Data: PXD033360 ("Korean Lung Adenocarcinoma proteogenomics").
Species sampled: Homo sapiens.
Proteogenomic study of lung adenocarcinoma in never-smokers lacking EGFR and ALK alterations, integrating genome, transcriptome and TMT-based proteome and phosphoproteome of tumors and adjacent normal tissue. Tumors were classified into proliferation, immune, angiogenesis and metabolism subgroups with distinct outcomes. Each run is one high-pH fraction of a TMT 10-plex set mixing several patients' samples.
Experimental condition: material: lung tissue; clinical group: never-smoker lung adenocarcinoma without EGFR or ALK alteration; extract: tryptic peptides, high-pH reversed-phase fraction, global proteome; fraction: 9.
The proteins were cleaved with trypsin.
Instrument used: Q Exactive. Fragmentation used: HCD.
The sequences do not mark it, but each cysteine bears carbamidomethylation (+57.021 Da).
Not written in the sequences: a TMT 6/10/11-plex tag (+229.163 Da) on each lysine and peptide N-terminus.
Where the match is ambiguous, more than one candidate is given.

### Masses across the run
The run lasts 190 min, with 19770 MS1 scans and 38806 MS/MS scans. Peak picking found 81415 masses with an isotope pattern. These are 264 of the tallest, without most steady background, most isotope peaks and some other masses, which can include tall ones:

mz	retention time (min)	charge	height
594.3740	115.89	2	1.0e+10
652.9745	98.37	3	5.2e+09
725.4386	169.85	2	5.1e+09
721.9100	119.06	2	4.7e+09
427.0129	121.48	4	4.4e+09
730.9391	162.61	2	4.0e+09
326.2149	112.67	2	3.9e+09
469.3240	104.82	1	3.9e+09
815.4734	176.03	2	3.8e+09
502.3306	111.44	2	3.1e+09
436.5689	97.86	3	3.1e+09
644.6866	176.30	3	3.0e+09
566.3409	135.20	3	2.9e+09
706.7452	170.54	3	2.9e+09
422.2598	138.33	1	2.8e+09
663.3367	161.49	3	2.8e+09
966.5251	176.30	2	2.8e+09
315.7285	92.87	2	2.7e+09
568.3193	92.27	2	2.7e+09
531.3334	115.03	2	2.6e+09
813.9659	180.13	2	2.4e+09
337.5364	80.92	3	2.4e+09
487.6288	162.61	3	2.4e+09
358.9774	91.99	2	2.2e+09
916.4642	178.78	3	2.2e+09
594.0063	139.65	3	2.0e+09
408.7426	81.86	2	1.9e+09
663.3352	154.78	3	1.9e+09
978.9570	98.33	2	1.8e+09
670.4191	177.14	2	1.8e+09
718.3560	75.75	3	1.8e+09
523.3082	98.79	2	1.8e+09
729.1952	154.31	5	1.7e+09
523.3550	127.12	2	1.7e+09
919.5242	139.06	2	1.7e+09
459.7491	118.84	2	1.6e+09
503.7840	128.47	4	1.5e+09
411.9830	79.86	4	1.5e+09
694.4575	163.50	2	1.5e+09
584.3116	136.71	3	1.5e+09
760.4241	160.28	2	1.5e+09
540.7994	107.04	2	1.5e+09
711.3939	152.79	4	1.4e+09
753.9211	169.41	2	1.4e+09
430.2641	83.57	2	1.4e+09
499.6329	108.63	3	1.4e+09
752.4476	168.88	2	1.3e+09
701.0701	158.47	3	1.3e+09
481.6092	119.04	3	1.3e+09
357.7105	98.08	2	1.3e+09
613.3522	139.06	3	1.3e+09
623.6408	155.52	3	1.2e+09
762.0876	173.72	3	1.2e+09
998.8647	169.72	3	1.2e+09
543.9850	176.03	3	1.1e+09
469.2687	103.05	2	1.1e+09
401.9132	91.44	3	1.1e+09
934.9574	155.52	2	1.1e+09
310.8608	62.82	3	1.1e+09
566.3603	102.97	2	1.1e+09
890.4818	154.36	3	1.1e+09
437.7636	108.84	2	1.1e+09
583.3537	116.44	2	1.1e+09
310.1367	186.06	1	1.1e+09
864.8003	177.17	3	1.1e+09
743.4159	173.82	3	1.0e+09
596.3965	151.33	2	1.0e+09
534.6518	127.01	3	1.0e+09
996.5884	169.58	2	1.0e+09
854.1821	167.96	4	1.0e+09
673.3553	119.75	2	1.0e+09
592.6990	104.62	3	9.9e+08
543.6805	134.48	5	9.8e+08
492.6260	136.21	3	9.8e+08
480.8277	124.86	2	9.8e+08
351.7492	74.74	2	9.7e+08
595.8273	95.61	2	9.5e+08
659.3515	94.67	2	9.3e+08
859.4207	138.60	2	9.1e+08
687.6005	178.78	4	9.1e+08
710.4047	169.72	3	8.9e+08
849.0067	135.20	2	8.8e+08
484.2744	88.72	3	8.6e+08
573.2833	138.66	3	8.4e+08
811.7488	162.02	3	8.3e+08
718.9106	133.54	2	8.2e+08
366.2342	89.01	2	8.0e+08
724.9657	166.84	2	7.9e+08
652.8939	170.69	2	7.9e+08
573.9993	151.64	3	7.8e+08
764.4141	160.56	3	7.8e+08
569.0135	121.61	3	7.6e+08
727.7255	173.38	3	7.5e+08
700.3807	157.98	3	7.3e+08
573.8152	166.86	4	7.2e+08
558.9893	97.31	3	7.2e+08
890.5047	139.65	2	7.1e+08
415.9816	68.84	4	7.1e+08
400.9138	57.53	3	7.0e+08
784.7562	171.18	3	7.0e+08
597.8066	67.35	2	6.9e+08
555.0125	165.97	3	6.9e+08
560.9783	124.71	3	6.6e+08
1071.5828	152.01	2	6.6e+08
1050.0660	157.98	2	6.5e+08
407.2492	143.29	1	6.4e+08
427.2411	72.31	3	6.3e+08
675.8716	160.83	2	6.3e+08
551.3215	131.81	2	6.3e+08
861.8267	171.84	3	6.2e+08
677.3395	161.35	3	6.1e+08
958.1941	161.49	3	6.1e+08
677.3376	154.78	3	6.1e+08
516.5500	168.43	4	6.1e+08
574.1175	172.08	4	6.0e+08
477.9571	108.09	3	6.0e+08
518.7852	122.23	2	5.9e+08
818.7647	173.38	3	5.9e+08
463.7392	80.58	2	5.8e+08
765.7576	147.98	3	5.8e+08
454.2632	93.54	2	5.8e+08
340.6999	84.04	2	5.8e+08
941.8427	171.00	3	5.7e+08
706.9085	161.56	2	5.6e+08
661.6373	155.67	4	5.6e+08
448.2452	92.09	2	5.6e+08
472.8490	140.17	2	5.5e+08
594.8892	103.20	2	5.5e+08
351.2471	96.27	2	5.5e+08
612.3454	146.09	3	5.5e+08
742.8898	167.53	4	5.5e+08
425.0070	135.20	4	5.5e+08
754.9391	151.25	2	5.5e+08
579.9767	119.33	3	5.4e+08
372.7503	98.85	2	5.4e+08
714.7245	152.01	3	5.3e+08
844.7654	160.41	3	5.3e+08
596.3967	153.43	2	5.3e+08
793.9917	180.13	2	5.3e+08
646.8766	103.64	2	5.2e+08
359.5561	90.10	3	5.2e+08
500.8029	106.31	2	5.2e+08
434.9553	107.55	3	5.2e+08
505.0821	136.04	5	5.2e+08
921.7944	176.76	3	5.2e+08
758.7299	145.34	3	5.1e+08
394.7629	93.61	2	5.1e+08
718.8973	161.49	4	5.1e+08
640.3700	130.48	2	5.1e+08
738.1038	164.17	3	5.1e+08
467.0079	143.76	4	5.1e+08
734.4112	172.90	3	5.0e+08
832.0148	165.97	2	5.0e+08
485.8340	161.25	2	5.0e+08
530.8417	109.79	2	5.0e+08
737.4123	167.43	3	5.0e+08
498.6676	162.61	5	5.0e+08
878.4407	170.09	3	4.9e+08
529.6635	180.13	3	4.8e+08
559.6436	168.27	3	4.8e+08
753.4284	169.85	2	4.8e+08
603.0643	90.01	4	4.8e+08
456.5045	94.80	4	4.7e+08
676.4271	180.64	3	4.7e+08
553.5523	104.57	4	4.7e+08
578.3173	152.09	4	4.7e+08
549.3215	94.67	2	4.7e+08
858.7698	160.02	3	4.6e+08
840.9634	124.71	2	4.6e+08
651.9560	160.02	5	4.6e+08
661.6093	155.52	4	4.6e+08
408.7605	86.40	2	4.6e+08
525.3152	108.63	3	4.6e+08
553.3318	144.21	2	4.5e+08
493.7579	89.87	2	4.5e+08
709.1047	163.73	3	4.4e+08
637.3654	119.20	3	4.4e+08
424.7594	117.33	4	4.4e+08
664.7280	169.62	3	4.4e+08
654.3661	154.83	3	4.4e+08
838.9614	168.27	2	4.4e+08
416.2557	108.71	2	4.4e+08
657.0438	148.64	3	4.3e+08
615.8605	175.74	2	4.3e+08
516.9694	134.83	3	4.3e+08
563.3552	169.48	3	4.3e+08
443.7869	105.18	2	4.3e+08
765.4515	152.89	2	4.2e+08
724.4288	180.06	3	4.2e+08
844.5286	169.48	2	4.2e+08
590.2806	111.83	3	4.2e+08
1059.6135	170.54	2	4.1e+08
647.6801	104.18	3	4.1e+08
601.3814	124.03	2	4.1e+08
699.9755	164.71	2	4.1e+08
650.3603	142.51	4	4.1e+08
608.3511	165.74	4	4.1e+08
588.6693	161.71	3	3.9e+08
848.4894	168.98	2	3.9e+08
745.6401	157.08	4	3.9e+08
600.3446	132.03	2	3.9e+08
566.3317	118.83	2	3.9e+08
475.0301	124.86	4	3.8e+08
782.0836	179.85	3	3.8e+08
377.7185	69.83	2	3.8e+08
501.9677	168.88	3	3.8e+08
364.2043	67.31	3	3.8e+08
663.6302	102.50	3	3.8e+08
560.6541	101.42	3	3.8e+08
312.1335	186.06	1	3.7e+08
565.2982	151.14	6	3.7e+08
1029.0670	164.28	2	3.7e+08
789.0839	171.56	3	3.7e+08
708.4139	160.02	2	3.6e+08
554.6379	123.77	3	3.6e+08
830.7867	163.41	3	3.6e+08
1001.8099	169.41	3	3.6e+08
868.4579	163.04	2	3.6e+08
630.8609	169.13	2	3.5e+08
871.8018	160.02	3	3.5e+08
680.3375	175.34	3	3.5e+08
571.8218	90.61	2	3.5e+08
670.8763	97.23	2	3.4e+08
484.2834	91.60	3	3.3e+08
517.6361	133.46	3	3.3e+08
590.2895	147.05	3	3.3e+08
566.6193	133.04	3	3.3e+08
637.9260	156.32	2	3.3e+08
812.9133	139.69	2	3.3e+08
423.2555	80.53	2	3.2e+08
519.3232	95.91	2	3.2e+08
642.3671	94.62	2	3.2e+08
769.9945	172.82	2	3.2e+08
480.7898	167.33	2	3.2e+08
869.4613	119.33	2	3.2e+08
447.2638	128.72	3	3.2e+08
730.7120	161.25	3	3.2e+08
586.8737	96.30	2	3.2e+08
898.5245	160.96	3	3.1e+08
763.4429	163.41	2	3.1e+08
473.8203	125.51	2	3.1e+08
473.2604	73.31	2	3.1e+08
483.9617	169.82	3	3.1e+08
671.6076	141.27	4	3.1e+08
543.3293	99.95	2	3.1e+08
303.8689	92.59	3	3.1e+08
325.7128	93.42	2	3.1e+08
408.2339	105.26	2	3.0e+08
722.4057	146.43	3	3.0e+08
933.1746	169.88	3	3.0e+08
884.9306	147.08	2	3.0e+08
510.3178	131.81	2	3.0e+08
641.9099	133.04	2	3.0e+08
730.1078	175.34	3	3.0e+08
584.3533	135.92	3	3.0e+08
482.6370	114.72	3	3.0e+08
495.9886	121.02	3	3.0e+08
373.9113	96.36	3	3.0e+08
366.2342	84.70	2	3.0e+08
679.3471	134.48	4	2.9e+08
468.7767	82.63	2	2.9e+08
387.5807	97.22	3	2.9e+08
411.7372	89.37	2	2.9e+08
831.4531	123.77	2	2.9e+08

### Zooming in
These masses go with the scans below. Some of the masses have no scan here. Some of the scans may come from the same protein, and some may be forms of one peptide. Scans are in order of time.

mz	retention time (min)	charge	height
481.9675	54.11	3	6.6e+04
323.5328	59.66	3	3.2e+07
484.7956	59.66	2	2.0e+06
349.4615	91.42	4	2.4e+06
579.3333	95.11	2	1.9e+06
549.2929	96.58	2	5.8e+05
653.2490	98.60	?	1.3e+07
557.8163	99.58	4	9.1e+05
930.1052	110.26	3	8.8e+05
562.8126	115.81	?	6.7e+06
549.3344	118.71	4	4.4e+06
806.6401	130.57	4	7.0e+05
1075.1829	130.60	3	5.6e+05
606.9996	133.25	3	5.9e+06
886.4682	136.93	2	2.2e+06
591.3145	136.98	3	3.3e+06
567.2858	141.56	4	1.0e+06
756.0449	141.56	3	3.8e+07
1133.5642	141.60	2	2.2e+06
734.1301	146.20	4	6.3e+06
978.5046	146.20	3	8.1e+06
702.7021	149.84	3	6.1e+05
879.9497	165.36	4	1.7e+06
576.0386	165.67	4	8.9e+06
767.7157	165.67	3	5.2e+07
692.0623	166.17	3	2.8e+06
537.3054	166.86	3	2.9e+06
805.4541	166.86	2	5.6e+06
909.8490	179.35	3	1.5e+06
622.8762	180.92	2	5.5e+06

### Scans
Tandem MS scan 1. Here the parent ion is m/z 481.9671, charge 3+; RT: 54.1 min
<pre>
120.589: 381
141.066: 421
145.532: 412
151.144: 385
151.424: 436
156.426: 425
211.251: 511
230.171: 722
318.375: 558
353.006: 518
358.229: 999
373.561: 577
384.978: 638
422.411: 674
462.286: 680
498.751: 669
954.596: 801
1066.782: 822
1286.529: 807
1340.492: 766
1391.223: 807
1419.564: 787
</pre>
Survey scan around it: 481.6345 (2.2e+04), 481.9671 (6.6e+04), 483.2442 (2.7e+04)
Putative peptide: unassigned

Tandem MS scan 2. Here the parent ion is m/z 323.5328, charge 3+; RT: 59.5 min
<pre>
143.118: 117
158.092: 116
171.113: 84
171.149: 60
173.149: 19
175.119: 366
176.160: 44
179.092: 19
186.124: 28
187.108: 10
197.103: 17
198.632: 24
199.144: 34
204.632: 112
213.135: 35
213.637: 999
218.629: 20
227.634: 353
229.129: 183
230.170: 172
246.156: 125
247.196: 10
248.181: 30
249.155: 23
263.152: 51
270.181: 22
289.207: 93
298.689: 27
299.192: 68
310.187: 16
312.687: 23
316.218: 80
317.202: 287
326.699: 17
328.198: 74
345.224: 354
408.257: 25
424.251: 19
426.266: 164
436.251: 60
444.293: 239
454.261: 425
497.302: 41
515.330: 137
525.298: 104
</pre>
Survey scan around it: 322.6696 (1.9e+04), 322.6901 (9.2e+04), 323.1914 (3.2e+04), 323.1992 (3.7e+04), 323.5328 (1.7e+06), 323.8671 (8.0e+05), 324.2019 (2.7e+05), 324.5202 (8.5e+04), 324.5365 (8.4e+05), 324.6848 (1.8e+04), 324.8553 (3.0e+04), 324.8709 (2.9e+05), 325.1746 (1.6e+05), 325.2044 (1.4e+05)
Putative peptide: SHAVVAR
Confidence in the match: near certain, 99%
Protein: Lactotransferrin (LTF, P02788)
Annotated peaks: {"143.118": "internal-AV-CO", "158.092": "y1-NH3", "171.113": "internal-AV", "171.149": "internal-VV-CO", "175.119": "y1", "199.144": "internal-VV", "218.629": "b2-H2O++", "227.634": "b2++", "229.129": "y2-NH3", "230.170": "cleaved tag", "246.156": "y2", "263.152": "b3++", "270.181": "internal-AVV", "289.207": "a1", "312.687": "b4++", "317.202": "b1", "326.699": "y6++", "328.198": "y3-NH3", "345.224": "y3", "426.266": "a2", "436.251": "b2-H2O", "444.293": "y4", "454.261": "b2", "497.302": "a3", "515.330": "y5", "525.298": "b3"}

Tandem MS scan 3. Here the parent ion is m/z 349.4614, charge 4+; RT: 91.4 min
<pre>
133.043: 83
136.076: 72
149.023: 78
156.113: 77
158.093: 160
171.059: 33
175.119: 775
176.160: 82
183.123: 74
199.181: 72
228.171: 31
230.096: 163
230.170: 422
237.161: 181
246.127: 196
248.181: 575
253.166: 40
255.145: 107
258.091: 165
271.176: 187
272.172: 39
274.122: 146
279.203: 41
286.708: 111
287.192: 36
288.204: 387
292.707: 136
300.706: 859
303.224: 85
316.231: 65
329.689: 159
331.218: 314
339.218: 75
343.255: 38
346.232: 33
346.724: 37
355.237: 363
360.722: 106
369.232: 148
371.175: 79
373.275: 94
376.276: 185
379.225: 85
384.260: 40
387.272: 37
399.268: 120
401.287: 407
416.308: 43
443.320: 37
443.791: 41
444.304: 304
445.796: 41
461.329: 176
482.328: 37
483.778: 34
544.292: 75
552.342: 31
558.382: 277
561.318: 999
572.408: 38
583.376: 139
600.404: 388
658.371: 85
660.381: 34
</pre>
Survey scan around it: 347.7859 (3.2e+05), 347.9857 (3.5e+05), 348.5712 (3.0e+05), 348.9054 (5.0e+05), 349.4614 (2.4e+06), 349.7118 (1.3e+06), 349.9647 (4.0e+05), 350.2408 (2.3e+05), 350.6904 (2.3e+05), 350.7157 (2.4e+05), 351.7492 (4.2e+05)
Putative peptide: TLRHPCLLR
Confidence in the match: near certain, 99%
Protein: Protein-associating with the carboxyl-terminal domain of ezrin (SCYL3, Q8IZE3)
Annotated peaks: {"133.043": "immonium C(cam)", "158.093": "y1-NH3", "175.119": "y1", "230.096": "internal-PC-CO", "230.170": "cleaved tag", "246.127": "internal-CL-CO", "258.091": "internal-PC", "271.176": "y2-NH3", "274.122": "internal-CL", "288.204": "y2", "300.706": "b3++", "303.224": "a1", "329.689": "y5++", "331.218": "b1", "360.722": "b4-NH3++", "369.232": "b4++", "371.175": "internal-PCL", "384.260": "y3-NH3", "401.287": "y3", "416.308": "a2", "444.304": "b2", "544.292": "y4-NH3", "561.318": "y4", "572.408": "a3", "583.376": "b3-NH3", "600.404": "b3", "658.371": "y5"}

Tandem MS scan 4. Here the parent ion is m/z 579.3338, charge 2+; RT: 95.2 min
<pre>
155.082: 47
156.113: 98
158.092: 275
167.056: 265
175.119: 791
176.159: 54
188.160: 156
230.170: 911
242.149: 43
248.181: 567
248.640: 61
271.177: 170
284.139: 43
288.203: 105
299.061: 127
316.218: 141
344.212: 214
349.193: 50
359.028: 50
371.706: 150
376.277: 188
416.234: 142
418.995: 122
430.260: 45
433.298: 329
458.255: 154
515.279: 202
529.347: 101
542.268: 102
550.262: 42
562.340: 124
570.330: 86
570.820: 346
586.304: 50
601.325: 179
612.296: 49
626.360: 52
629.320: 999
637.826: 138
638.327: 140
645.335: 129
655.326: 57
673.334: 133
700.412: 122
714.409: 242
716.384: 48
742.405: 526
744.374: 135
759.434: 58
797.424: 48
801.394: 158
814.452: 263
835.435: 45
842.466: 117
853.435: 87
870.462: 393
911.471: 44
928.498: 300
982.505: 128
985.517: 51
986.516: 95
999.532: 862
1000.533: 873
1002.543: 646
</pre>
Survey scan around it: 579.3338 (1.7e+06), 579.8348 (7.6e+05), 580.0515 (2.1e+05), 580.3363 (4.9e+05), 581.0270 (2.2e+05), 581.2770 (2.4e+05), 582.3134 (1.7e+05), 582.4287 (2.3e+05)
Putative peptide: NNGNLQLR
Confidence in the match: near certain, 99%
Protein: Lupus La protein (SSB, P05455)
Annotated peaks: {"158.092": "y1-NH3", "175.119": "y1", "230.170": "cleaved tag", "271.177": "y2-NH3", "288.203": "y2", "316.218": "a1", "344.212": "b1", "430.260": "a2", "458.255": "b2", "515.279": "b3", "529.347": "y4", "570.330": "precursor-H2O++", "570.820": "precursor-NH3++", "601.325": "a4", "612.296": "b4-NH3", "626.360": "y5-NH3", "629.320": "b4", "700.412": "y6", "714.409": "a5", "742.405": "b5", "797.424": "y7-NH3", "814.452": "y7", "842.466": "a6", "853.435": "b6-NH3", "870.462": "b6"}

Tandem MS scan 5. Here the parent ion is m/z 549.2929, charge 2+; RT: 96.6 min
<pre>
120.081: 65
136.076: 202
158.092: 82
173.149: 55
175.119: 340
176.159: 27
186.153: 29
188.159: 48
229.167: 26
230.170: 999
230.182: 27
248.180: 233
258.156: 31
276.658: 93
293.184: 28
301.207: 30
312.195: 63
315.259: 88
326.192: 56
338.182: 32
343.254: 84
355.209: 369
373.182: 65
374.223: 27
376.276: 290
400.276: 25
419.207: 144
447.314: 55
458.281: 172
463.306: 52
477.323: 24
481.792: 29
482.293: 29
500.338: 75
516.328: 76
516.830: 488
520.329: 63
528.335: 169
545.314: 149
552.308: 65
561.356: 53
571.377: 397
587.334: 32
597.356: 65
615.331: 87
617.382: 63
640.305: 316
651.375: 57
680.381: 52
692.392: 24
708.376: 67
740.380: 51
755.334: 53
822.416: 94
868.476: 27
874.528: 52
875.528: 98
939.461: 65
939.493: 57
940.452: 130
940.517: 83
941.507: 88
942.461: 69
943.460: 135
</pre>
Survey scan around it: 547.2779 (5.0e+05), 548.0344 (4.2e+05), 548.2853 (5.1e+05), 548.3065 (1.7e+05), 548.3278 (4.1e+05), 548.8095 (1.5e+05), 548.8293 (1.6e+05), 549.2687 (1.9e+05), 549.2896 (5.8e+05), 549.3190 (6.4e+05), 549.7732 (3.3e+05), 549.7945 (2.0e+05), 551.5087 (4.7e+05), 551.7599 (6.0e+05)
Putative peptide: IDSYNTR
Confidence in the match: near certain, 99%
Protein: Ras association domain-containing protein 5 (RASSF5, Q8WWW0)
Annotated peaks: {"136.076": "immonium Y", "158.092": "y1-NH3", "175.119": "y1", "230.170": "cleaved tag", "258.156": "y2-H2O", "315.259": "a1", "343.254": "b1", "373.182": "y3-NH3", "458.281": "b2", "545.314": "b3", "640.305": "y5", "680.381": "a4", "708.376": "b4", "755.334": "y6", "822.416": "b5"}

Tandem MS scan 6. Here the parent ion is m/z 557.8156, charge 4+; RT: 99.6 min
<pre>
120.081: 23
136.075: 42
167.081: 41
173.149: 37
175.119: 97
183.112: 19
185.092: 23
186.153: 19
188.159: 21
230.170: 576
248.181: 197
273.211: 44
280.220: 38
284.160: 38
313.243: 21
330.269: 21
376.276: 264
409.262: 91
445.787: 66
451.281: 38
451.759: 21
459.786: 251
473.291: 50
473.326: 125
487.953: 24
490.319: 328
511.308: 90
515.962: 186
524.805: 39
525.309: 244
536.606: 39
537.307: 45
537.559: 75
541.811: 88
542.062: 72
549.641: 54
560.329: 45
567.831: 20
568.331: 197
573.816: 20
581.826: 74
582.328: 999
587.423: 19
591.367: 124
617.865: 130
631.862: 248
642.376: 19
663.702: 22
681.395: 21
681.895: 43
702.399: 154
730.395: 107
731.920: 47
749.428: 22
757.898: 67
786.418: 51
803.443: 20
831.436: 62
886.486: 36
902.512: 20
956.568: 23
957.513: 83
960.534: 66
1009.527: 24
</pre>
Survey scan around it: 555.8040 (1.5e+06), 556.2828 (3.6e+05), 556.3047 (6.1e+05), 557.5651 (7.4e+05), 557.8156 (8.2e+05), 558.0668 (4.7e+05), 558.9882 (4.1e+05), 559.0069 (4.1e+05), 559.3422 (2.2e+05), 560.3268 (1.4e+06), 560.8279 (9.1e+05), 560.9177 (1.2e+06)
Putative peptide: KTETMNVVM[Oxidation]ETNK
Confidence in the match: very likely, 90%
Protein: Nucleoprotein TPR (TPR, P12270)
Annotated peaks: {"230.170": "cleaved tag", "376.276": "y1", "409.262": "b3++", "459.786": "b4++", "473.291": "y2-NH3", "490.319": "y2", "525.309": "b5++", "541.811": "precursor-CH4SO++++", "542.062": "precursor-CH4SO++++ isotope", "573.816": "b6-NH3++", "582.328": "b6++", "587.423": "b1", "591.367": "y3", "631.862": "b7++", "681.395": "b8++", "702.399": "y4-H2O", "803.443": "y5-CH4SO", "902.512": "y6-CH4SO"}

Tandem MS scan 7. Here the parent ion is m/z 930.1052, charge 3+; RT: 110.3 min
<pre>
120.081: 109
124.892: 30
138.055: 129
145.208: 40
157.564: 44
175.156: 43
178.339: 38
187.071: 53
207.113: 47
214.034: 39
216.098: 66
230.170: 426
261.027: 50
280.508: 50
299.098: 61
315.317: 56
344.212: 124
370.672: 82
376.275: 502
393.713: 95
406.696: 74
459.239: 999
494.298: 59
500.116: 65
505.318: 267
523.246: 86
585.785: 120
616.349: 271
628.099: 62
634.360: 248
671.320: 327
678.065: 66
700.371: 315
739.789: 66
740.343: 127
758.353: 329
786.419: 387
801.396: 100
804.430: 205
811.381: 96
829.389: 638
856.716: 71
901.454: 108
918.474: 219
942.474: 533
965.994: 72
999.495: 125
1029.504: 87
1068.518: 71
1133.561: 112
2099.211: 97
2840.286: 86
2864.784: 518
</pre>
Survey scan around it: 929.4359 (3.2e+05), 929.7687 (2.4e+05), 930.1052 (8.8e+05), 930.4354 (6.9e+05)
Putative peptide: NDPDSALGNGSGEFSQNSM[Oxidation]EEK with an M+1 precursor
Confidence in the match: very likely, 85%
Protein: Cordon-bleu protein-like 1 (COBLL1, Q53SF7)
Annotated peaks: {"120.081": "immonium F", "187.071": "internal-GE", "216.098": "internal-SQ", "230.170": "cleaved tag", "344.212": "b1", "376.275": "y1", "459.239": "b2", "505.318": "y2", "616.349": "y3-H2O", "634.360": "y3", "671.320": "b4", "740.343": "b5-H2O", "758.353": "b5", "801.396": "a6", "804.430": "y5-CH4SO", "811.381": "b6-H2O", "829.389": "b6", "918.474": "y6-CH4SO", "942.474": "b7", "999.495": "b8", "1133.561": "y8-CH4SO"}

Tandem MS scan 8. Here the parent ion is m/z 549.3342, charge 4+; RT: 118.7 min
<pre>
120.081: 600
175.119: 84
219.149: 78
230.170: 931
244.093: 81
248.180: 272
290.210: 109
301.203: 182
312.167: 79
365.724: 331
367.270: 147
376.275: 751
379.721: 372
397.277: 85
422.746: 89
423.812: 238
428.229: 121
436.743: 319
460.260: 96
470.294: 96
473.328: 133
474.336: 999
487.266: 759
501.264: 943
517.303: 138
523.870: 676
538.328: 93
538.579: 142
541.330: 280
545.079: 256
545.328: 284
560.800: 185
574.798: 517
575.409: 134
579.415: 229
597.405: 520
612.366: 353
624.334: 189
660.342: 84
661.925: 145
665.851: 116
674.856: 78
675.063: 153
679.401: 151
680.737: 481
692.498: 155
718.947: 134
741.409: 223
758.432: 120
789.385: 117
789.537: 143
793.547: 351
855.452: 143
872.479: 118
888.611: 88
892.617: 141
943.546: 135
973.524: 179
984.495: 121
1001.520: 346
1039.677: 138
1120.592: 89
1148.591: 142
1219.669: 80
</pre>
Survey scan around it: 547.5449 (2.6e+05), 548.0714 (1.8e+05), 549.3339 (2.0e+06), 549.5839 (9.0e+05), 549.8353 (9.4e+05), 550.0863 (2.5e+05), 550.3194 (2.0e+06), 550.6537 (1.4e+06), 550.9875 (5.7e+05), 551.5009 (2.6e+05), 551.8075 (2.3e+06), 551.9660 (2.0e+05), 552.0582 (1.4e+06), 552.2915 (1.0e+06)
Putative peptide: RTAAENEFVTLKK
Confidence in the match: near certain, 99%
Protein: Keratin, type II cytoskeletal 6A (KRT6A, P02538) (or a close relative), a common contaminant
Annotated peaks: {"120.081": "immonium F", "230.170": "cleaved tag", "244.093": "internal-EN", "367.270": "y2++", "376.275": "y1", "379.721": "b5++", "423.812": "y3++", "428.229": "b6-NH3++", "436.743": "b6++", "470.294": "b2-NH3", "474.336": "y4++", "501.264": "b7++", "523.870": "y5++", "541.330": "b3-NH3", "545.079": "precursor-NH3++++", "545.328": "precursor-NH3++++ isotope", "574.798": "b8++", "597.405": "y6++", "612.366": "b4-NH3", "624.334": "b9++", "661.925": "y7++", "665.851": "b10-H2O++", "674.856": "b10++", "718.947": "y8++", "741.409": "b5-NH3", "758.432": "b5", "855.452": "b6-NH3", "872.479": "b6", "973.524": "a7", "984.495": "b7-NH3", "1001.520": "b7", "1120.592": "a8", "1148.591": "b8"}

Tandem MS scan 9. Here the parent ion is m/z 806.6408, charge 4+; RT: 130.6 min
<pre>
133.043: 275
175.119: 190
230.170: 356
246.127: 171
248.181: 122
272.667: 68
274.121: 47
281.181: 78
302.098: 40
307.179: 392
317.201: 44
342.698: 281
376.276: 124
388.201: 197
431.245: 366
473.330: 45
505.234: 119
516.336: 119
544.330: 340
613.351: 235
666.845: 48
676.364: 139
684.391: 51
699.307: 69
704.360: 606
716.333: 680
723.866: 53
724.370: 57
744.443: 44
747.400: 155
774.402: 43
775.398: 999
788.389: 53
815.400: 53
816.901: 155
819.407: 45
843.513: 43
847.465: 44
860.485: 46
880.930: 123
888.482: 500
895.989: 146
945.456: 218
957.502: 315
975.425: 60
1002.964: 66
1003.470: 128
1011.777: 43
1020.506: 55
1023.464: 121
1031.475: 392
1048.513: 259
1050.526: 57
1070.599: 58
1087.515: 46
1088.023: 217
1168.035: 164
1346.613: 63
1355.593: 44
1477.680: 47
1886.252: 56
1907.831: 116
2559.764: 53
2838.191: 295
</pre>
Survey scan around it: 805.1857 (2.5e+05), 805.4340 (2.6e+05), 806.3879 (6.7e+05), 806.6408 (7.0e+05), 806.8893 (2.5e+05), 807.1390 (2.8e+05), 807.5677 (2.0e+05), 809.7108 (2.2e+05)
Putative peptide: SNLCALCIGDEQGENKCVPNSNER with an M+1 precursor
Confidence in the match: near certain, 99%
Protein: Lactotransferrin (LTF, P02788)
Annotated peaks: {"133.043": "immonium C(cam)", "175.119": "y1", "230.170": "cleaved tag", "246.127": "internal-LC-CO", "274.121": "internal-LC", "302.098": "internal-GDE", "317.201": "b1", "431.245": "b2", "505.234": "y4", "516.336": "a3", "544.330": "b3", "666.845": "y9++", "676.364": "a4", "699.307": "y6-NH3", "704.360": "b4", "716.333": "y6", "723.866": "y10++", "724.370": "y10++ isotope", "747.400": "a5", "775.398": "b5", "788.389": "y11++", "815.400": "y7", "816.901": "y12++", "860.485": "a6", "880.930": "y13++", "888.482": "b6", "945.456": "y14++", "975.425": "y8", "1002.964": "y15++", "1003.470": "y15++ isotope", "1031.475": "y16++", "1048.513": "b7", "1088.023": "y17++", "1168.035": "y18++"}

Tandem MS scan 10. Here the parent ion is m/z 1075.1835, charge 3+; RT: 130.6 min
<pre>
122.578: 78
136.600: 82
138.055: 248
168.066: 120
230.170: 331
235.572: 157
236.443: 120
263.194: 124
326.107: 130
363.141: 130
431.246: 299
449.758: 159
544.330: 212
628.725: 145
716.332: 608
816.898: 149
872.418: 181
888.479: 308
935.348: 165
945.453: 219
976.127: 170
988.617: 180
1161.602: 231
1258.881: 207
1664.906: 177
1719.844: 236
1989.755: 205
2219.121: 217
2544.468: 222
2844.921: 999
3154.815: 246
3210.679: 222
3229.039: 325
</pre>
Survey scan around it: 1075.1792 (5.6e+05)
Putative peptide: SNLCALCIGDEQGENKCVPNSNER with an M+1 precursor
Confidence in the match: very likely, 90%
Protein: Lactotransferrin (LTF, P02788)
Annotated peaks: {"230.170": "cleaved tag", "431.246": "b2", "544.330": "b3", "716.332": "y6", "816.898": "y12++", "872.418": "y13-NH3++", "888.479": "b6", "945.453": "y14++", "1161.602": "b8"}

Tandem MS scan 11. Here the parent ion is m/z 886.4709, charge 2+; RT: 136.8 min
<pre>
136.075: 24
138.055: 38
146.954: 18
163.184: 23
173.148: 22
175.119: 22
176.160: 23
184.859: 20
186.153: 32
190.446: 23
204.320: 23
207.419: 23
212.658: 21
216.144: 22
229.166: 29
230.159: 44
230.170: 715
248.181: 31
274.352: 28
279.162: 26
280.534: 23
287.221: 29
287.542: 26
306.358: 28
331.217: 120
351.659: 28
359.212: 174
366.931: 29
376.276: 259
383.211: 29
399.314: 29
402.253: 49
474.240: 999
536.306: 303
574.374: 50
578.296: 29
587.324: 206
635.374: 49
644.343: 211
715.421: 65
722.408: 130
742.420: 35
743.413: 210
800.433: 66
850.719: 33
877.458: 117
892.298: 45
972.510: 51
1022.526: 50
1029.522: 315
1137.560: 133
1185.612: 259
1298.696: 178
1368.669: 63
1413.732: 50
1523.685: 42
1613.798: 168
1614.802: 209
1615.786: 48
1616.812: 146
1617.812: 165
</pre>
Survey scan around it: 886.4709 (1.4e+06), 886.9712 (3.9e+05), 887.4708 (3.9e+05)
Putative peptide: EDIGVGSYSVCK
Confidence in the match: near certain, 99%
Protein: Ribosomal protein S6 kinase alpha-3 (RPS6KA3, P51812) (or a close relative)
Annotated peaks: {"136.075": "immonium Y", "230.170": "cleaved tag", "331.217": "a1", "359.212": "b1", "376.276": "y1", "474.240": "b2", "536.306": "y2", "587.324": "b3", "635.374": "y3", "644.343": "b4", "715.421": "a5", "722.408": "y4", "743.413": "b5", "800.433": "b6", "877.458": "precursor-H2O++", "972.510": "y6", "1029.522": "y7", "1137.560": "b9", "1185.612": "y9", "1298.696": "y10", "1413.732": "y11"}

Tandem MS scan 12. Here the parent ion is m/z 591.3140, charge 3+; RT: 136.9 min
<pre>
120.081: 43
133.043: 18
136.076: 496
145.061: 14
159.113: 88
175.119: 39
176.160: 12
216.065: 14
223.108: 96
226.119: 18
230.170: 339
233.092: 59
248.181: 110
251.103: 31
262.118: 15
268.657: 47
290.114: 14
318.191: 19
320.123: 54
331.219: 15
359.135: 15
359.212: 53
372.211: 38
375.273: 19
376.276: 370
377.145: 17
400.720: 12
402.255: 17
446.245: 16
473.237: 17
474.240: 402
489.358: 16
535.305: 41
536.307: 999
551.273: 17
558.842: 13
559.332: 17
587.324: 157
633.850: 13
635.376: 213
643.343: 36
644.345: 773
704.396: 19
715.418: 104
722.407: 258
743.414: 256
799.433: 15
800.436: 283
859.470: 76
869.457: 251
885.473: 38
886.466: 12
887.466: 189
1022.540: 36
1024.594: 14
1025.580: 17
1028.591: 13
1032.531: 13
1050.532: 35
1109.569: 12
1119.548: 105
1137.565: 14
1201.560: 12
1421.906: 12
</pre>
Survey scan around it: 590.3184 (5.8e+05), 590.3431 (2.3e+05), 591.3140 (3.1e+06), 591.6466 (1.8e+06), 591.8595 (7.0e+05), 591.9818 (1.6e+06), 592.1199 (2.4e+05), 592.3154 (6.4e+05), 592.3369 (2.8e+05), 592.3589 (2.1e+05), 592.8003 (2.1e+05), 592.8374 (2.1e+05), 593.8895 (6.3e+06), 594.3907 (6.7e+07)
Same neutral mass as scan 11, in a different charge state and at about the same time. The peaks in common include that scan's b4, b5, b6, b9, y1, y2, y3 and y4.
Putative peptide: EDIGVGSYSVCK
Confidence in the match: near certain, 99%
Protein: Ribosomal protein S6 kinase alpha-3 (RPS6KA3, P51812) (or a close relative)
Annotated peaks: {"133.043": "immonium C(cam)", "136.076": "immonium Y", "145.061": "internal-GS", "223.108": "internal-SY-CO", "230.170": "cleaved tag", "233.092": "internal-SY-H2O", "251.103": "internal-SY", "268.657": "y2++", "318.191": "y3++", "331.219": "a1", "359.212": "b1", "376.276": "y1", "446.245": "a2", "474.240": "b2", "536.307": "y2", "559.332": "a3", "587.324": "b3", "635.376": "y3", "644.345": "b4", "704.396": "y4-H2O", "715.418": "a5", "722.407": "y4", "743.414": "b5", "800.436": "b6", "859.470": "a7", "869.457": "b7-H2O", "885.473": "y5", "886.466": "precursor++", "887.466": "b7", "1022.540": "a8", "1050.532": "b8", "1109.569": "a9", "1119.548": "b9-H2O", "1137.565": "b9"}

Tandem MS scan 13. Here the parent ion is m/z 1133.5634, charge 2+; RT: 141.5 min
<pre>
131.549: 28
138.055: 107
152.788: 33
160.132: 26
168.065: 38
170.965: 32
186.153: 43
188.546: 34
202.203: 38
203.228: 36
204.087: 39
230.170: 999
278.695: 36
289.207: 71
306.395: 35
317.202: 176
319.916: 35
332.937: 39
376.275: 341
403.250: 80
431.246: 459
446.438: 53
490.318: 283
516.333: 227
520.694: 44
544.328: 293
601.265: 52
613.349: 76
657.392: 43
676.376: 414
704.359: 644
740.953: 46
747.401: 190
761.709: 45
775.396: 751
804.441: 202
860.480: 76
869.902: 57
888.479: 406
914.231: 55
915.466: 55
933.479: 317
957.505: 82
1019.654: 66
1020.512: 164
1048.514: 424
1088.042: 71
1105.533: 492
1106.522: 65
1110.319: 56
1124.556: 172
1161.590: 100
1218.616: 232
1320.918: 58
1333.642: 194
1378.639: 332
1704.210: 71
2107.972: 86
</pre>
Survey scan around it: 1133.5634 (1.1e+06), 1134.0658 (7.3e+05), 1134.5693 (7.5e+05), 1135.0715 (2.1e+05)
Putative peptide: SNLCALCIGDEQGENK
Confidence in the match: near certain, 99%
Protein: Lactotransferrin (LTF, P02788)
Annotated peaks: {"230.170": "cleaved tag", "289.207": "a1", "317.202": "b1", "376.275": "y1", "403.250": "a2", "431.246": "b2", "490.318": "y2", "516.333": "a3", "544.328": "b3", "676.376": "y4", "704.359": "b4", "747.401": "a5", "775.396": "b5", "804.441": "y5", "860.480": "a6", "888.479": "b6", "915.466": "y6-H2O", "933.479": "y6", "1020.512": "a7", "1048.514": "b7", "1105.533": "y8", "1124.556": "precursor-H2O++", "1161.590": "b8", "1218.616": "b9", "1333.642": "b10", "1378.639": "y10"}

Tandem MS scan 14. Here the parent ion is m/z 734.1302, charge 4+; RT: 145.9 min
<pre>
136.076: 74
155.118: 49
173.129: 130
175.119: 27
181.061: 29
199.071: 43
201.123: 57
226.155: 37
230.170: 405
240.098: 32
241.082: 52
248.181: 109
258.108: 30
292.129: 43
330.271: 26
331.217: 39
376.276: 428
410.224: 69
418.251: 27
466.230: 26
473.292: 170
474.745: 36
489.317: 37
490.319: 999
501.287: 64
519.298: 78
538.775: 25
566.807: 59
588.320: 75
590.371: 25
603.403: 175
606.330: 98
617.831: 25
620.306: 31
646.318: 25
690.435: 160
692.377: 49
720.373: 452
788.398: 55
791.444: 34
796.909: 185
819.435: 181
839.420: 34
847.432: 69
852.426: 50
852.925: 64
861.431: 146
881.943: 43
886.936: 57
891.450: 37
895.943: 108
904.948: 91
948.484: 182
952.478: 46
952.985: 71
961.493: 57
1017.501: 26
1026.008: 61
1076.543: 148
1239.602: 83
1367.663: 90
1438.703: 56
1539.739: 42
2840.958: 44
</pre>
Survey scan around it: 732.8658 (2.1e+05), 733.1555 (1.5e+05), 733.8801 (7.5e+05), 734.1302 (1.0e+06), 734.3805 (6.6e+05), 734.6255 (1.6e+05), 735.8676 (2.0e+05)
Putative peptide: TSTSNVEQYQAM[Oxidation]VTSLEESLNK
Confidence in the match: very likely, 90%
Protein: Nucleoprotein TPR (TPR, P12270)
Annotated peaks: {"136.076": "immonium Y", "173.129": "internal-VT-CO", "201.123": "internal-VT", "230.170": "cleaved tag", "240.098": "internal-EQ-H2O", "258.108": "internal-EQ", "292.129": "internal-QY", "331.217": "b1", "376.276": "y1", "418.251": "b2", "473.292": "y2-NH3", "490.319": "y2", "501.287": "b3-H2O", "519.298": "b3", "588.320": "b4-H2O", "603.403": "y3", "606.330": "b4", "690.435": "y4", "692.377": "a5", "720.373": "b5", "791.444": "a6", "819.435": "b6", "948.484": "b7", "1076.543": "b8", "1239.602": "b9", "1367.663": "b10", "1438.703": "b11"}

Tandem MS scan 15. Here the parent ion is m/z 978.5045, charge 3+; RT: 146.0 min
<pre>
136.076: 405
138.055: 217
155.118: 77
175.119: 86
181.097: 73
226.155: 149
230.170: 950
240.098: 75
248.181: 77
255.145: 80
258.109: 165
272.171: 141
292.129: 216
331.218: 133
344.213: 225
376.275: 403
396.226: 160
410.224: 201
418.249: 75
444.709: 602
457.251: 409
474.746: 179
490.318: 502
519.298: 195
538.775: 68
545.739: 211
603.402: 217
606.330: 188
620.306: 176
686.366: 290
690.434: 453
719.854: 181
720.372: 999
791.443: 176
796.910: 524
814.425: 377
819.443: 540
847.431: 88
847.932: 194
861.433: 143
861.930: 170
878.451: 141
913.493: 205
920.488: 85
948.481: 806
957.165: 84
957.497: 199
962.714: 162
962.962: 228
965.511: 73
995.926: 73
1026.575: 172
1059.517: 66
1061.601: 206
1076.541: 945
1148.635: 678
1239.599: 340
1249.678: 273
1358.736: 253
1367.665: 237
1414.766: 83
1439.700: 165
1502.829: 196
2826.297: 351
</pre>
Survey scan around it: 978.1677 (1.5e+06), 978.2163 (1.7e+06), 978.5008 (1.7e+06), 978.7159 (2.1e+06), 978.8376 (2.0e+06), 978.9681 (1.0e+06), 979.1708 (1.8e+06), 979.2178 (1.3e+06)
Same neutral mass as scan 14, in a different charge state and at about the same time. The peaks in common include scan 14's b7, b8, b9, b10, y1, y2, y3 and y4.
Putative peptide: TSTSNVEQYQAM[Oxidation]VTSLEESLNK
Confidence in the match: very likely, 90%
Protein: Nucleoprotein TPR (TPR, P12270)
Annotated peaks: {"136.076": "immonium Y", "230.170": "cleaved tag", "240.098": "internal-EQ-H2O", "258.109": "internal-EQ", "292.129": "internal-QY", "331.218": "b1", "376.275": "y1", "418.249": "b2", "490.318": "y2", "519.298": "b3", "603.402": "y3", "606.330": "b4", "690.434": "y4", "720.372": "b5", "791.443": "a6", "819.443": "b6", "920.488": "a7", "948.481": "b7", "957.165": "precursor-CH4SO+++", "957.497": "precursor-CH4SO+++ isotope", "1059.517": "b8-NH3", "1061.601": "y7", "1076.541": "b8", "1148.635": "y8", "1239.599": "b9", "1249.678": "y9", "1367.665": "b10", "1502.829": "y12-CH4SO"}

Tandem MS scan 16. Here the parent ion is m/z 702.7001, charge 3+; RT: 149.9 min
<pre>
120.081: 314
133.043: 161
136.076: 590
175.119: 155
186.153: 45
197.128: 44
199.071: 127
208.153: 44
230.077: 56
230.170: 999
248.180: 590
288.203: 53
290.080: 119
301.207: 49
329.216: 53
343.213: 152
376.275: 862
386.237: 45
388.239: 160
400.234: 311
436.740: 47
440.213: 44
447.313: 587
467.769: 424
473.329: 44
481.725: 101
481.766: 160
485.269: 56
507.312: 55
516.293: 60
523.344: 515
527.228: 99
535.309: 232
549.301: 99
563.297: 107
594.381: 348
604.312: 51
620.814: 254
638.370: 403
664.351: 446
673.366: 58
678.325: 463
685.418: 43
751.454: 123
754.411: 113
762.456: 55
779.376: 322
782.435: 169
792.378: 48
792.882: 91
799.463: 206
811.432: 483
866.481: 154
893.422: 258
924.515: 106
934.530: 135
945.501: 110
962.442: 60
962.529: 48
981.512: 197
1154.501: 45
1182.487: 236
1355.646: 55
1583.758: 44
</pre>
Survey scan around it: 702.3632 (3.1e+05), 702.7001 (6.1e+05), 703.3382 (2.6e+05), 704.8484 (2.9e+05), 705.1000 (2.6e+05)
Putative peptide: RGIENYYDDLDFK
Confidence in the match: near certain, 99%
Protein: Tetraspanin-15 (TSPAN15, O95858)
Annotated peaks: {"120.081": "immonium F", "136.076": "immonium Y", "230.170": "cleaved tag", "343.213": "b4++", "376.275": "y1", "400.234": "b5++", "481.766": "b6++", "523.344": "y2", "563.297": "b7++", "620.814": "b8++", "638.370": "y3", "678.325": "b9++", "685.418": "b4", "751.454": "y4", "782.435": "b5-NH3", "792.378": "b11++", "792.882": "b11++ isotope", "799.463": "b5", "866.481": "y5", "934.530": "a6", "945.501": "b6-NH3", "962.529": "b6", "981.512": "y6", "1355.646": "b9", "1583.758": "b11"}

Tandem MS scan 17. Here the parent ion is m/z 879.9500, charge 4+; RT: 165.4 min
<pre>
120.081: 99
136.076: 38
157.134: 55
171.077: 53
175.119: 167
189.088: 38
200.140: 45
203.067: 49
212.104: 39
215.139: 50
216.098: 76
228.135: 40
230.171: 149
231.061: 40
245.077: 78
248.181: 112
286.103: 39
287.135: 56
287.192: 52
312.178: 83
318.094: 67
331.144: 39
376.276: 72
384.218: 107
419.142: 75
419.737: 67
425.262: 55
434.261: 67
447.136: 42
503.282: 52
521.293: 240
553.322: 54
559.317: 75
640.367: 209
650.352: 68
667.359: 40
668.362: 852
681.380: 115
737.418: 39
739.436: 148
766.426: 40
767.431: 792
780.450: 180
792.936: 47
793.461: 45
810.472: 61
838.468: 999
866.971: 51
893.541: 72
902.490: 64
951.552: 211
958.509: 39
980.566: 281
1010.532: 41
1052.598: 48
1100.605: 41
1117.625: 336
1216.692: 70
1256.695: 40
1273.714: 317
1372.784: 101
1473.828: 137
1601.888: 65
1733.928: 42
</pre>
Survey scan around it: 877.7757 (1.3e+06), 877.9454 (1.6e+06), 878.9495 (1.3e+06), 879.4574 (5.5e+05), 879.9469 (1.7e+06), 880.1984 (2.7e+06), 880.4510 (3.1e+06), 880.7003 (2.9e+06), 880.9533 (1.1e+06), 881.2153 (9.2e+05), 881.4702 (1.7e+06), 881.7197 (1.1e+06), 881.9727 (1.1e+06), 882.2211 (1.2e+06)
Putative peptide: GFSFVAITSDDESQAMQTVGVHSIVQQLHR
Confidence in the match: near certain, 99%
Protein: Ribosomal protein S6 kinase alpha-3 (RPS6KA3, P51812)
Annotated peaks: {"120.081": "immonium F", "171.077": "internal-TS-H2O", "175.119": "y1", "189.088": "internal-TS", "200.140": "internal-VQ-CO", "203.067": "internal-SD", "215.139": "internal-IT", "216.098": "internal-SQ", "228.135": "internal-VQ", "230.171": "cleaved tag", "231.061": "internal-DD", "245.077": "internal-DE", "287.135": "internal-SQA", "287.192": "b1", "312.178": "y2", "318.094": "internal-SDD", "331.144": "internal-QAM", "419.142": "internal-TSDD", "425.262": "y3", "434.261": "b2", "447.136": "internal-SDDE", "503.282": "b3-H2O", "521.293": "b3", "553.322": "y4", "559.317": "y9++", "640.367": "a4", "650.352": "b4-H2O", "668.362": "b4", "681.380": "y5", "737.418": "y13++", "739.436": "a5", "767.431": "b5", "780.450": "y6", "792.936": "y14-NH3++", "810.472": "a6", "838.468": "b6", "866.971": "y15++", "893.541": "y7", "902.490": "y16++", "951.552": "b7", "980.566": "y8", "1052.598": "b8", "1100.605": "y9-NH3", "1117.625": "y9", "1216.692": "y10", "1256.695": "y11-NH3", "1273.714": "y11", "1372.784": "y12", "1473.828": "y13", "1601.888": "y14"}

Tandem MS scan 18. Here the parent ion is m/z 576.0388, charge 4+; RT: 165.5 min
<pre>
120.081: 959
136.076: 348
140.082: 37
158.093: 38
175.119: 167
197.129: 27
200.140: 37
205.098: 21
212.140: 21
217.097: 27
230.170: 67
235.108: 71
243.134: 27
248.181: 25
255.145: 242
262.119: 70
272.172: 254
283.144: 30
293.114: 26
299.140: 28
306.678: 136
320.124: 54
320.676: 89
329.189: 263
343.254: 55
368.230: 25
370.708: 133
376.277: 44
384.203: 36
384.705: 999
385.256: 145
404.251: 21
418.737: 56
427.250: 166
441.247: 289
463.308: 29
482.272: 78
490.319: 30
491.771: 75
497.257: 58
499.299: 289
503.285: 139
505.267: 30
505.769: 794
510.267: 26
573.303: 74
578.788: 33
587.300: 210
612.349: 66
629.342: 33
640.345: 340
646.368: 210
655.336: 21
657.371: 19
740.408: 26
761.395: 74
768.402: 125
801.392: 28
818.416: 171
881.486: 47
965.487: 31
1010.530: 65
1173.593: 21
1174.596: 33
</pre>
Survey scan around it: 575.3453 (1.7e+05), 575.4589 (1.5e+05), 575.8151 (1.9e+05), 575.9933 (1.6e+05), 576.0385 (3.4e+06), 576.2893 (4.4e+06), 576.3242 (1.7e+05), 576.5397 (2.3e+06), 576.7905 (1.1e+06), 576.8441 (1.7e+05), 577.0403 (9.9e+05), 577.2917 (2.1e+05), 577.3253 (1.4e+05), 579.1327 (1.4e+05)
Putative peptide: ICHQIEYYFGDFNLPR
Confidence in the match: near certain, 99%
Protein: Lupus La protein (SSB, P05455)
Annotated peaks: {"120.081": "immonium F", "136.076": "immonium Y", "158.093": "y1-NH3", "175.119": "y1", "205.098": "internal-FG", "230.170": "cleaved tag", "243.134": "internal-IE", "255.145": "y2-NH3", "262.119": "internal-FN", "272.172": "y2", "293.114": "internal-EY", "320.124": "internal-FGD", "320.676": "b3++", "343.254": "b1", "368.230": "y3-NH3", "384.705": "b4++", "385.256": "y3", "441.247": "b5++", "482.272": "y4-NH3", "497.257": "b6-NH3++", "499.299": "y4", "503.285": "b2", "505.769": "b6++", "578.788": "b7-NH3++", "587.300": "b7++", "612.349": "a3", "629.342": "y5-NH3", "640.345": "b3", "646.368": "y5", "740.408": "a4", "761.395": "y6", "768.402": "b4", "801.392": "y7-NH3", "818.416": "y7", "881.486": "b5", "965.487": "y8", "1010.530": "b6", "1173.593": "b7"}

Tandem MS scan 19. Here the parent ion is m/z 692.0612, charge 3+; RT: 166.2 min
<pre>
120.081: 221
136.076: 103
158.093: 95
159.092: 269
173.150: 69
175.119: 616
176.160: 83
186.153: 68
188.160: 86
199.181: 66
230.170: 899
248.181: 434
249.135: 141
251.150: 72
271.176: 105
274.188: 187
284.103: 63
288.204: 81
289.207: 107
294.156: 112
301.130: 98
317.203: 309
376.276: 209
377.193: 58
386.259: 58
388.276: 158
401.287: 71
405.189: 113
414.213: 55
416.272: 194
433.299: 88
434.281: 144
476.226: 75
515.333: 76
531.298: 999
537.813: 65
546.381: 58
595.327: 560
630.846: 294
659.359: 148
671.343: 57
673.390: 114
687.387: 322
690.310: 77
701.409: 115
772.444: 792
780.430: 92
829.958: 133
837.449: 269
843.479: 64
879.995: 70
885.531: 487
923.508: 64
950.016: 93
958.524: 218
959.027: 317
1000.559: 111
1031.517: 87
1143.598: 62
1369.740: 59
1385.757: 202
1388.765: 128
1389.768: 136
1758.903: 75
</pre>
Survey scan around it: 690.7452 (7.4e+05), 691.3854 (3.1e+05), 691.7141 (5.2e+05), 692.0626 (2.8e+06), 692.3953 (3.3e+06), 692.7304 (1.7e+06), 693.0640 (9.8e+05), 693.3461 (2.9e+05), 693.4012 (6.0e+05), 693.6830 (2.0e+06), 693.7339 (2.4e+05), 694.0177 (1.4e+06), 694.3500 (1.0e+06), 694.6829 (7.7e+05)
Putative peptide: SVN[Deamidated]GKEDAIWNLLR
Confidence in the match: near certain, 99%
Protein: Lactotransferrin (LTF, P02788)
Annotated peaks: {"158.093": "y1-NH3", "159.092": "immonium W", "175.119": "y1", "230.170": "cleaved tag", "271.176": "y2-NH3", "288.204": "y2", "289.207": "a1", "301.130": "internal-WN", "317.203": "b1", "388.276": "a2", "401.287": "y3", "414.213": "internal-IWN", "416.272": "b2", "515.333": "y4", "531.298": "b3", "537.813": "b6++", "595.327": "b7++", "630.846": "b8++", "659.359": "internal-N[Deamidated]GKE", "687.387": "b9++", "701.409": "y5", "772.444": "y11++", "780.430": "b10++", "829.958": "y12++", "837.449": "b11++", "885.531": "y7", "1000.559": "y8"}

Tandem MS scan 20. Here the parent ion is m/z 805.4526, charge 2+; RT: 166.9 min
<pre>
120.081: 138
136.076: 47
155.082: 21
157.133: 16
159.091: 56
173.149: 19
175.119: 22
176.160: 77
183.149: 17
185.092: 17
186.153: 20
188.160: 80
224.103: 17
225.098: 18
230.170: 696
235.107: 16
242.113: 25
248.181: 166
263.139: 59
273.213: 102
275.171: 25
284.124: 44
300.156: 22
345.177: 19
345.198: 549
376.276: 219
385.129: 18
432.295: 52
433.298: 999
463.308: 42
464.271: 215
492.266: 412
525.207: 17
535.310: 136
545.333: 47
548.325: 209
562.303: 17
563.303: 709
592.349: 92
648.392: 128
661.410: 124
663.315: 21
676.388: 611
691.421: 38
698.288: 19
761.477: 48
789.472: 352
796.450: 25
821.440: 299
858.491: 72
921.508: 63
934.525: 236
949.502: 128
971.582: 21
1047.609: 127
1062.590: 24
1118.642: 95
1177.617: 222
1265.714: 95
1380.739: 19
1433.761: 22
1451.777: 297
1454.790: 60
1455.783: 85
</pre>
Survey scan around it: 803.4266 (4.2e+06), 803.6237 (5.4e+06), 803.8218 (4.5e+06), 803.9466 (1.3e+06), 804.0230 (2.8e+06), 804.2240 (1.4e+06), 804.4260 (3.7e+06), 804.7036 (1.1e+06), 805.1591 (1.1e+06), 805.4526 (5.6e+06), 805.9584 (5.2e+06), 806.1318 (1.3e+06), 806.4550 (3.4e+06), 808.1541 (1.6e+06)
Putative peptide: DFALLCLDGK
Confidence in the match: near certain, 99%
Protein: Lactotransferrin (LTF, P02788)
Annotated peaks: {"120.081": "immonium F", "230.170": "cleaved tag", "345.198": "b1", "376.276": "y1", "433.298": "y2", "464.271": "a2", "492.266": "b2", "535.310": "a3", "548.325": "y3", "563.303": "b3", "648.392": "a4", "661.410": "y4", "676.388": "b4", "761.477": "a5", "789.472": "b5", "796.450": "precursor-H2O++", "821.440": "y5", "921.508": "a6", "934.525": "y6", "949.502": "b6", "1047.609": "y7", "1062.590": "b7", "1118.642": "y8", "1177.617": "b8", "1265.714": "y9"}

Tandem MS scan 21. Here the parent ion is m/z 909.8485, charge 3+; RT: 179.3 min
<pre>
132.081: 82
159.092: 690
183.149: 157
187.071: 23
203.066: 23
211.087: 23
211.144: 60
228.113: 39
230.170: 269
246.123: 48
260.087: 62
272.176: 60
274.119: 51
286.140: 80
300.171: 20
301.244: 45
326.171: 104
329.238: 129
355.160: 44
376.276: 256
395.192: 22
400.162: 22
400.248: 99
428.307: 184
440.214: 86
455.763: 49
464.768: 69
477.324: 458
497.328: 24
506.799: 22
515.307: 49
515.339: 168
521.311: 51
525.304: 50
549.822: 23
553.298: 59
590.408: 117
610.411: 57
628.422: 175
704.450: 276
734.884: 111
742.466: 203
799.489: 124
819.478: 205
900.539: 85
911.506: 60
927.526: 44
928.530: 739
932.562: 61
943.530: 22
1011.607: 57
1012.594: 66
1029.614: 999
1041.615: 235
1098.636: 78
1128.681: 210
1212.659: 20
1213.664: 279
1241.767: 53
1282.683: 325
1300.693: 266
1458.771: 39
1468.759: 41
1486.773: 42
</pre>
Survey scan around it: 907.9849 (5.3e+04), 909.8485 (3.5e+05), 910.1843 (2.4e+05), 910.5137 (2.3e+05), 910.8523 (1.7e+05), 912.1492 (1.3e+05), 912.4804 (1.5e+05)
Putative peptide: VVSLNGELGDSWIVPLDNLTK
Confidence in the match: near certain, 99%
Protein: Podocalyxin (PODXL, O00592)
Annotated peaks: {"159.092": "immonium W", "183.149": "internal-PL-CO", "187.071": "internal-GE", "203.066": "internal-DS", "211.144": "internal-PL", "230.170": "cleaved tag", "246.123": "internal-SW-CO", "260.087": "internal-GDS", "272.176": "internal-WI-CO", "274.119": "internal-SW", "286.140": "internal-LGD", "300.171": "internal-WI", "301.244": "a1", "326.171": "internal-PLD", "329.238": "b1", "376.276": "y1", "428.307": "b2", "440.214": "internal-PLDN", "477.324": "y2", "497.328": "b3-H2O", "506.799": "y7-NH3++", "515.307": "y7++", "515.339": "b3", "553.298": "internal-PLDNL", "590.408": "y3", "610.411": "b4-H2O", "628.422": "b4", "704.450": "y4", "742.466": "b5", "799.489": "b6", "819.478": "y5", "900.539": "a7", "911.506": "b7-NH3", "928.530": "b7", "932.562": "y6", "1011.607": "y7-H2O", "1012.594": "y7-NH3", "1029.614": "y7", "1041.615": "b8", "1098.636": "b9", "1128.681": "y8", "1213.664": "b10", "1241.767": "y9", "1282.683": "b11-H2O", "1300.693": "b11", "1458.771": "a12", "1468.759": "b12-H2O", "1486.773": "b12"}

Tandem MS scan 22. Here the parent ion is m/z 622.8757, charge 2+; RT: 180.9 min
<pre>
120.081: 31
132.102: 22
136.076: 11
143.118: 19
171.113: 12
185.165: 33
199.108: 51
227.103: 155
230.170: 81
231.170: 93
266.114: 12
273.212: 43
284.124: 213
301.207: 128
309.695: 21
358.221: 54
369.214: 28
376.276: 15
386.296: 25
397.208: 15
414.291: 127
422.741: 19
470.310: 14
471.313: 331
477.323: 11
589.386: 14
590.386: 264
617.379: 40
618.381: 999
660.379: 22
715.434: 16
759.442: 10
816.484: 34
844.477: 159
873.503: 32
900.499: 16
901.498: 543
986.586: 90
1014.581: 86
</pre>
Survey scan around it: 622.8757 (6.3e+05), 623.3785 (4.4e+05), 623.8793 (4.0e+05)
Putative peptide: ALGFPEGLVI
Confidence in the match: near certain, 99%
Protein: UV excision repair protein RAD23 homolog B (RAD23B, P54727)
Annotated peaks: {"120.081": "immonium F", "132.102": "y1", "143.118": "internal-LG-CO", "171.113": "internal-LG", "199.108": "internal-PE-CO", "227.103": "internal-PE", "230.170": "cleaved tag", "231.170": "y2", "266.114": "internal-PEG-H2O", "273.212": "a1", "284.124": "internal-PEG", "301.207": "b1", "386.296": "a2", "397.208": "internal-PEGL", "414.291": "b2", "471.313": "b3", "590.386": "a4", "618.381": "b4", "715.434": "b5", "816.484": "a6", "844.477": "b6", "873.503": "a7", "901.498": "b7", "986.586": "a8", "1014.581": "b8"}

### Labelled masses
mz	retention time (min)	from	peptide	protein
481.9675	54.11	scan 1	unknown	-
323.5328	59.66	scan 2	SHAVVAR	LTF
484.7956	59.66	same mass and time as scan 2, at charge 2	SHAVVAR	LTF
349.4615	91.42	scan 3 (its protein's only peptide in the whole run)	TLRHPCLLR	SCYL3 (rests on one peptide)
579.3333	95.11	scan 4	NNGNLQLR	SSB
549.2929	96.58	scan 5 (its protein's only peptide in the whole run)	IDSYNTR	RASSF5 (rests on one peptide)
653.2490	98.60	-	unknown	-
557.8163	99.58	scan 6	KTETMNVVM[Oxidation]ETNK	TPR
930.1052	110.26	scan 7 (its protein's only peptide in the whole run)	NDPDSALGNGSGEFSQNSM[Oxidation]EEK with an M+1 precursor	COBLL1 (rests on one peptide)
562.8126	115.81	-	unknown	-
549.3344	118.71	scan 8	RTAAENEFVTLKK	KRT6A (or a close relative), a contaminant
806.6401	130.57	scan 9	SNLCALCIGDEQGENKCVPNSNER with an M+1 precursor	LTF
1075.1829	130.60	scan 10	SNLCALCIGDEQGENKCVPNSNER with an M+1 precursor	LTF
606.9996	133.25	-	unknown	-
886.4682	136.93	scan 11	EDIGVGSYSVCK	RPS6KA3 (or a close relative)
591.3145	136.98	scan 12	EDIGVGSYSVCK	RPS6KA3 (or a close relative)
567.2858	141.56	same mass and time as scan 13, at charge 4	SNLCALCIGDEQGENK	LTF
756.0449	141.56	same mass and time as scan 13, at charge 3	SNLCALCIGDEQGENK	LTF
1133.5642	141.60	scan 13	SNLCALCIGDEQGENK	LTF
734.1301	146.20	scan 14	TSTSNVEQYQAM[Oxidation]VTSLEESLNK	TPR
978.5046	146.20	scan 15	TSTSNVEQYQAM[Oxidation]VTSLEESLNK	TPR
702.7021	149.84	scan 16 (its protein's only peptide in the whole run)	RGIENYYDDLDFK	TSPAN15 (rests on one peptide)
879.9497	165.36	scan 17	GFSFVAITSDDESQAMQTVGVHSIVQQLHR	RPS6KA3
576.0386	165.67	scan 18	ICHQIEYYFGDFNLPR	SSB
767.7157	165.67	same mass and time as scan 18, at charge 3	ICHQIEYYFGDFNLPR	SSB
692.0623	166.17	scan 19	SVN[Deamidated]GKEDAIWNLLR	LTF
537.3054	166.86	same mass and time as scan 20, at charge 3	DFALLCLDGK	LTF
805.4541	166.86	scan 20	DFALLCLDGK	LTF
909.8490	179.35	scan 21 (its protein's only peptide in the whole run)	VVSLNGELGDSWIVPLDNLTK	PODXL (rests on one peptide)
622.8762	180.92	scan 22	ALGFPEGLVI	RAD23B

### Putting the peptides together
- Scans 2, 9, 10, 13, 19 and 20: 5 peptides of Lactotransferrin (LTF, P02788). These scans cover residues 271-291, 520-543 and 589-598 of its 710 residues.
- Scans 4 and 18: 2 peptides of Lupus La protein (SSB, P05455). These scans cover residues 17-32 and 290-297 of its 408 residues.
- Scans 6, 14 and 15: 2 peptides of Nucleoprotein TPR (TPR, P12270). These scans cover residues 957-978 and 1265-1277 of its 2363 residues.
- Scans 11, 12 and 17: 2 peptides of Ribosomal protein S6 kinase alpha-3 (RPS6KA3, P51812). These scans cover residues 384-413 and 426-437 of its 740 residues. 1 of the peptides could also come from a close relative.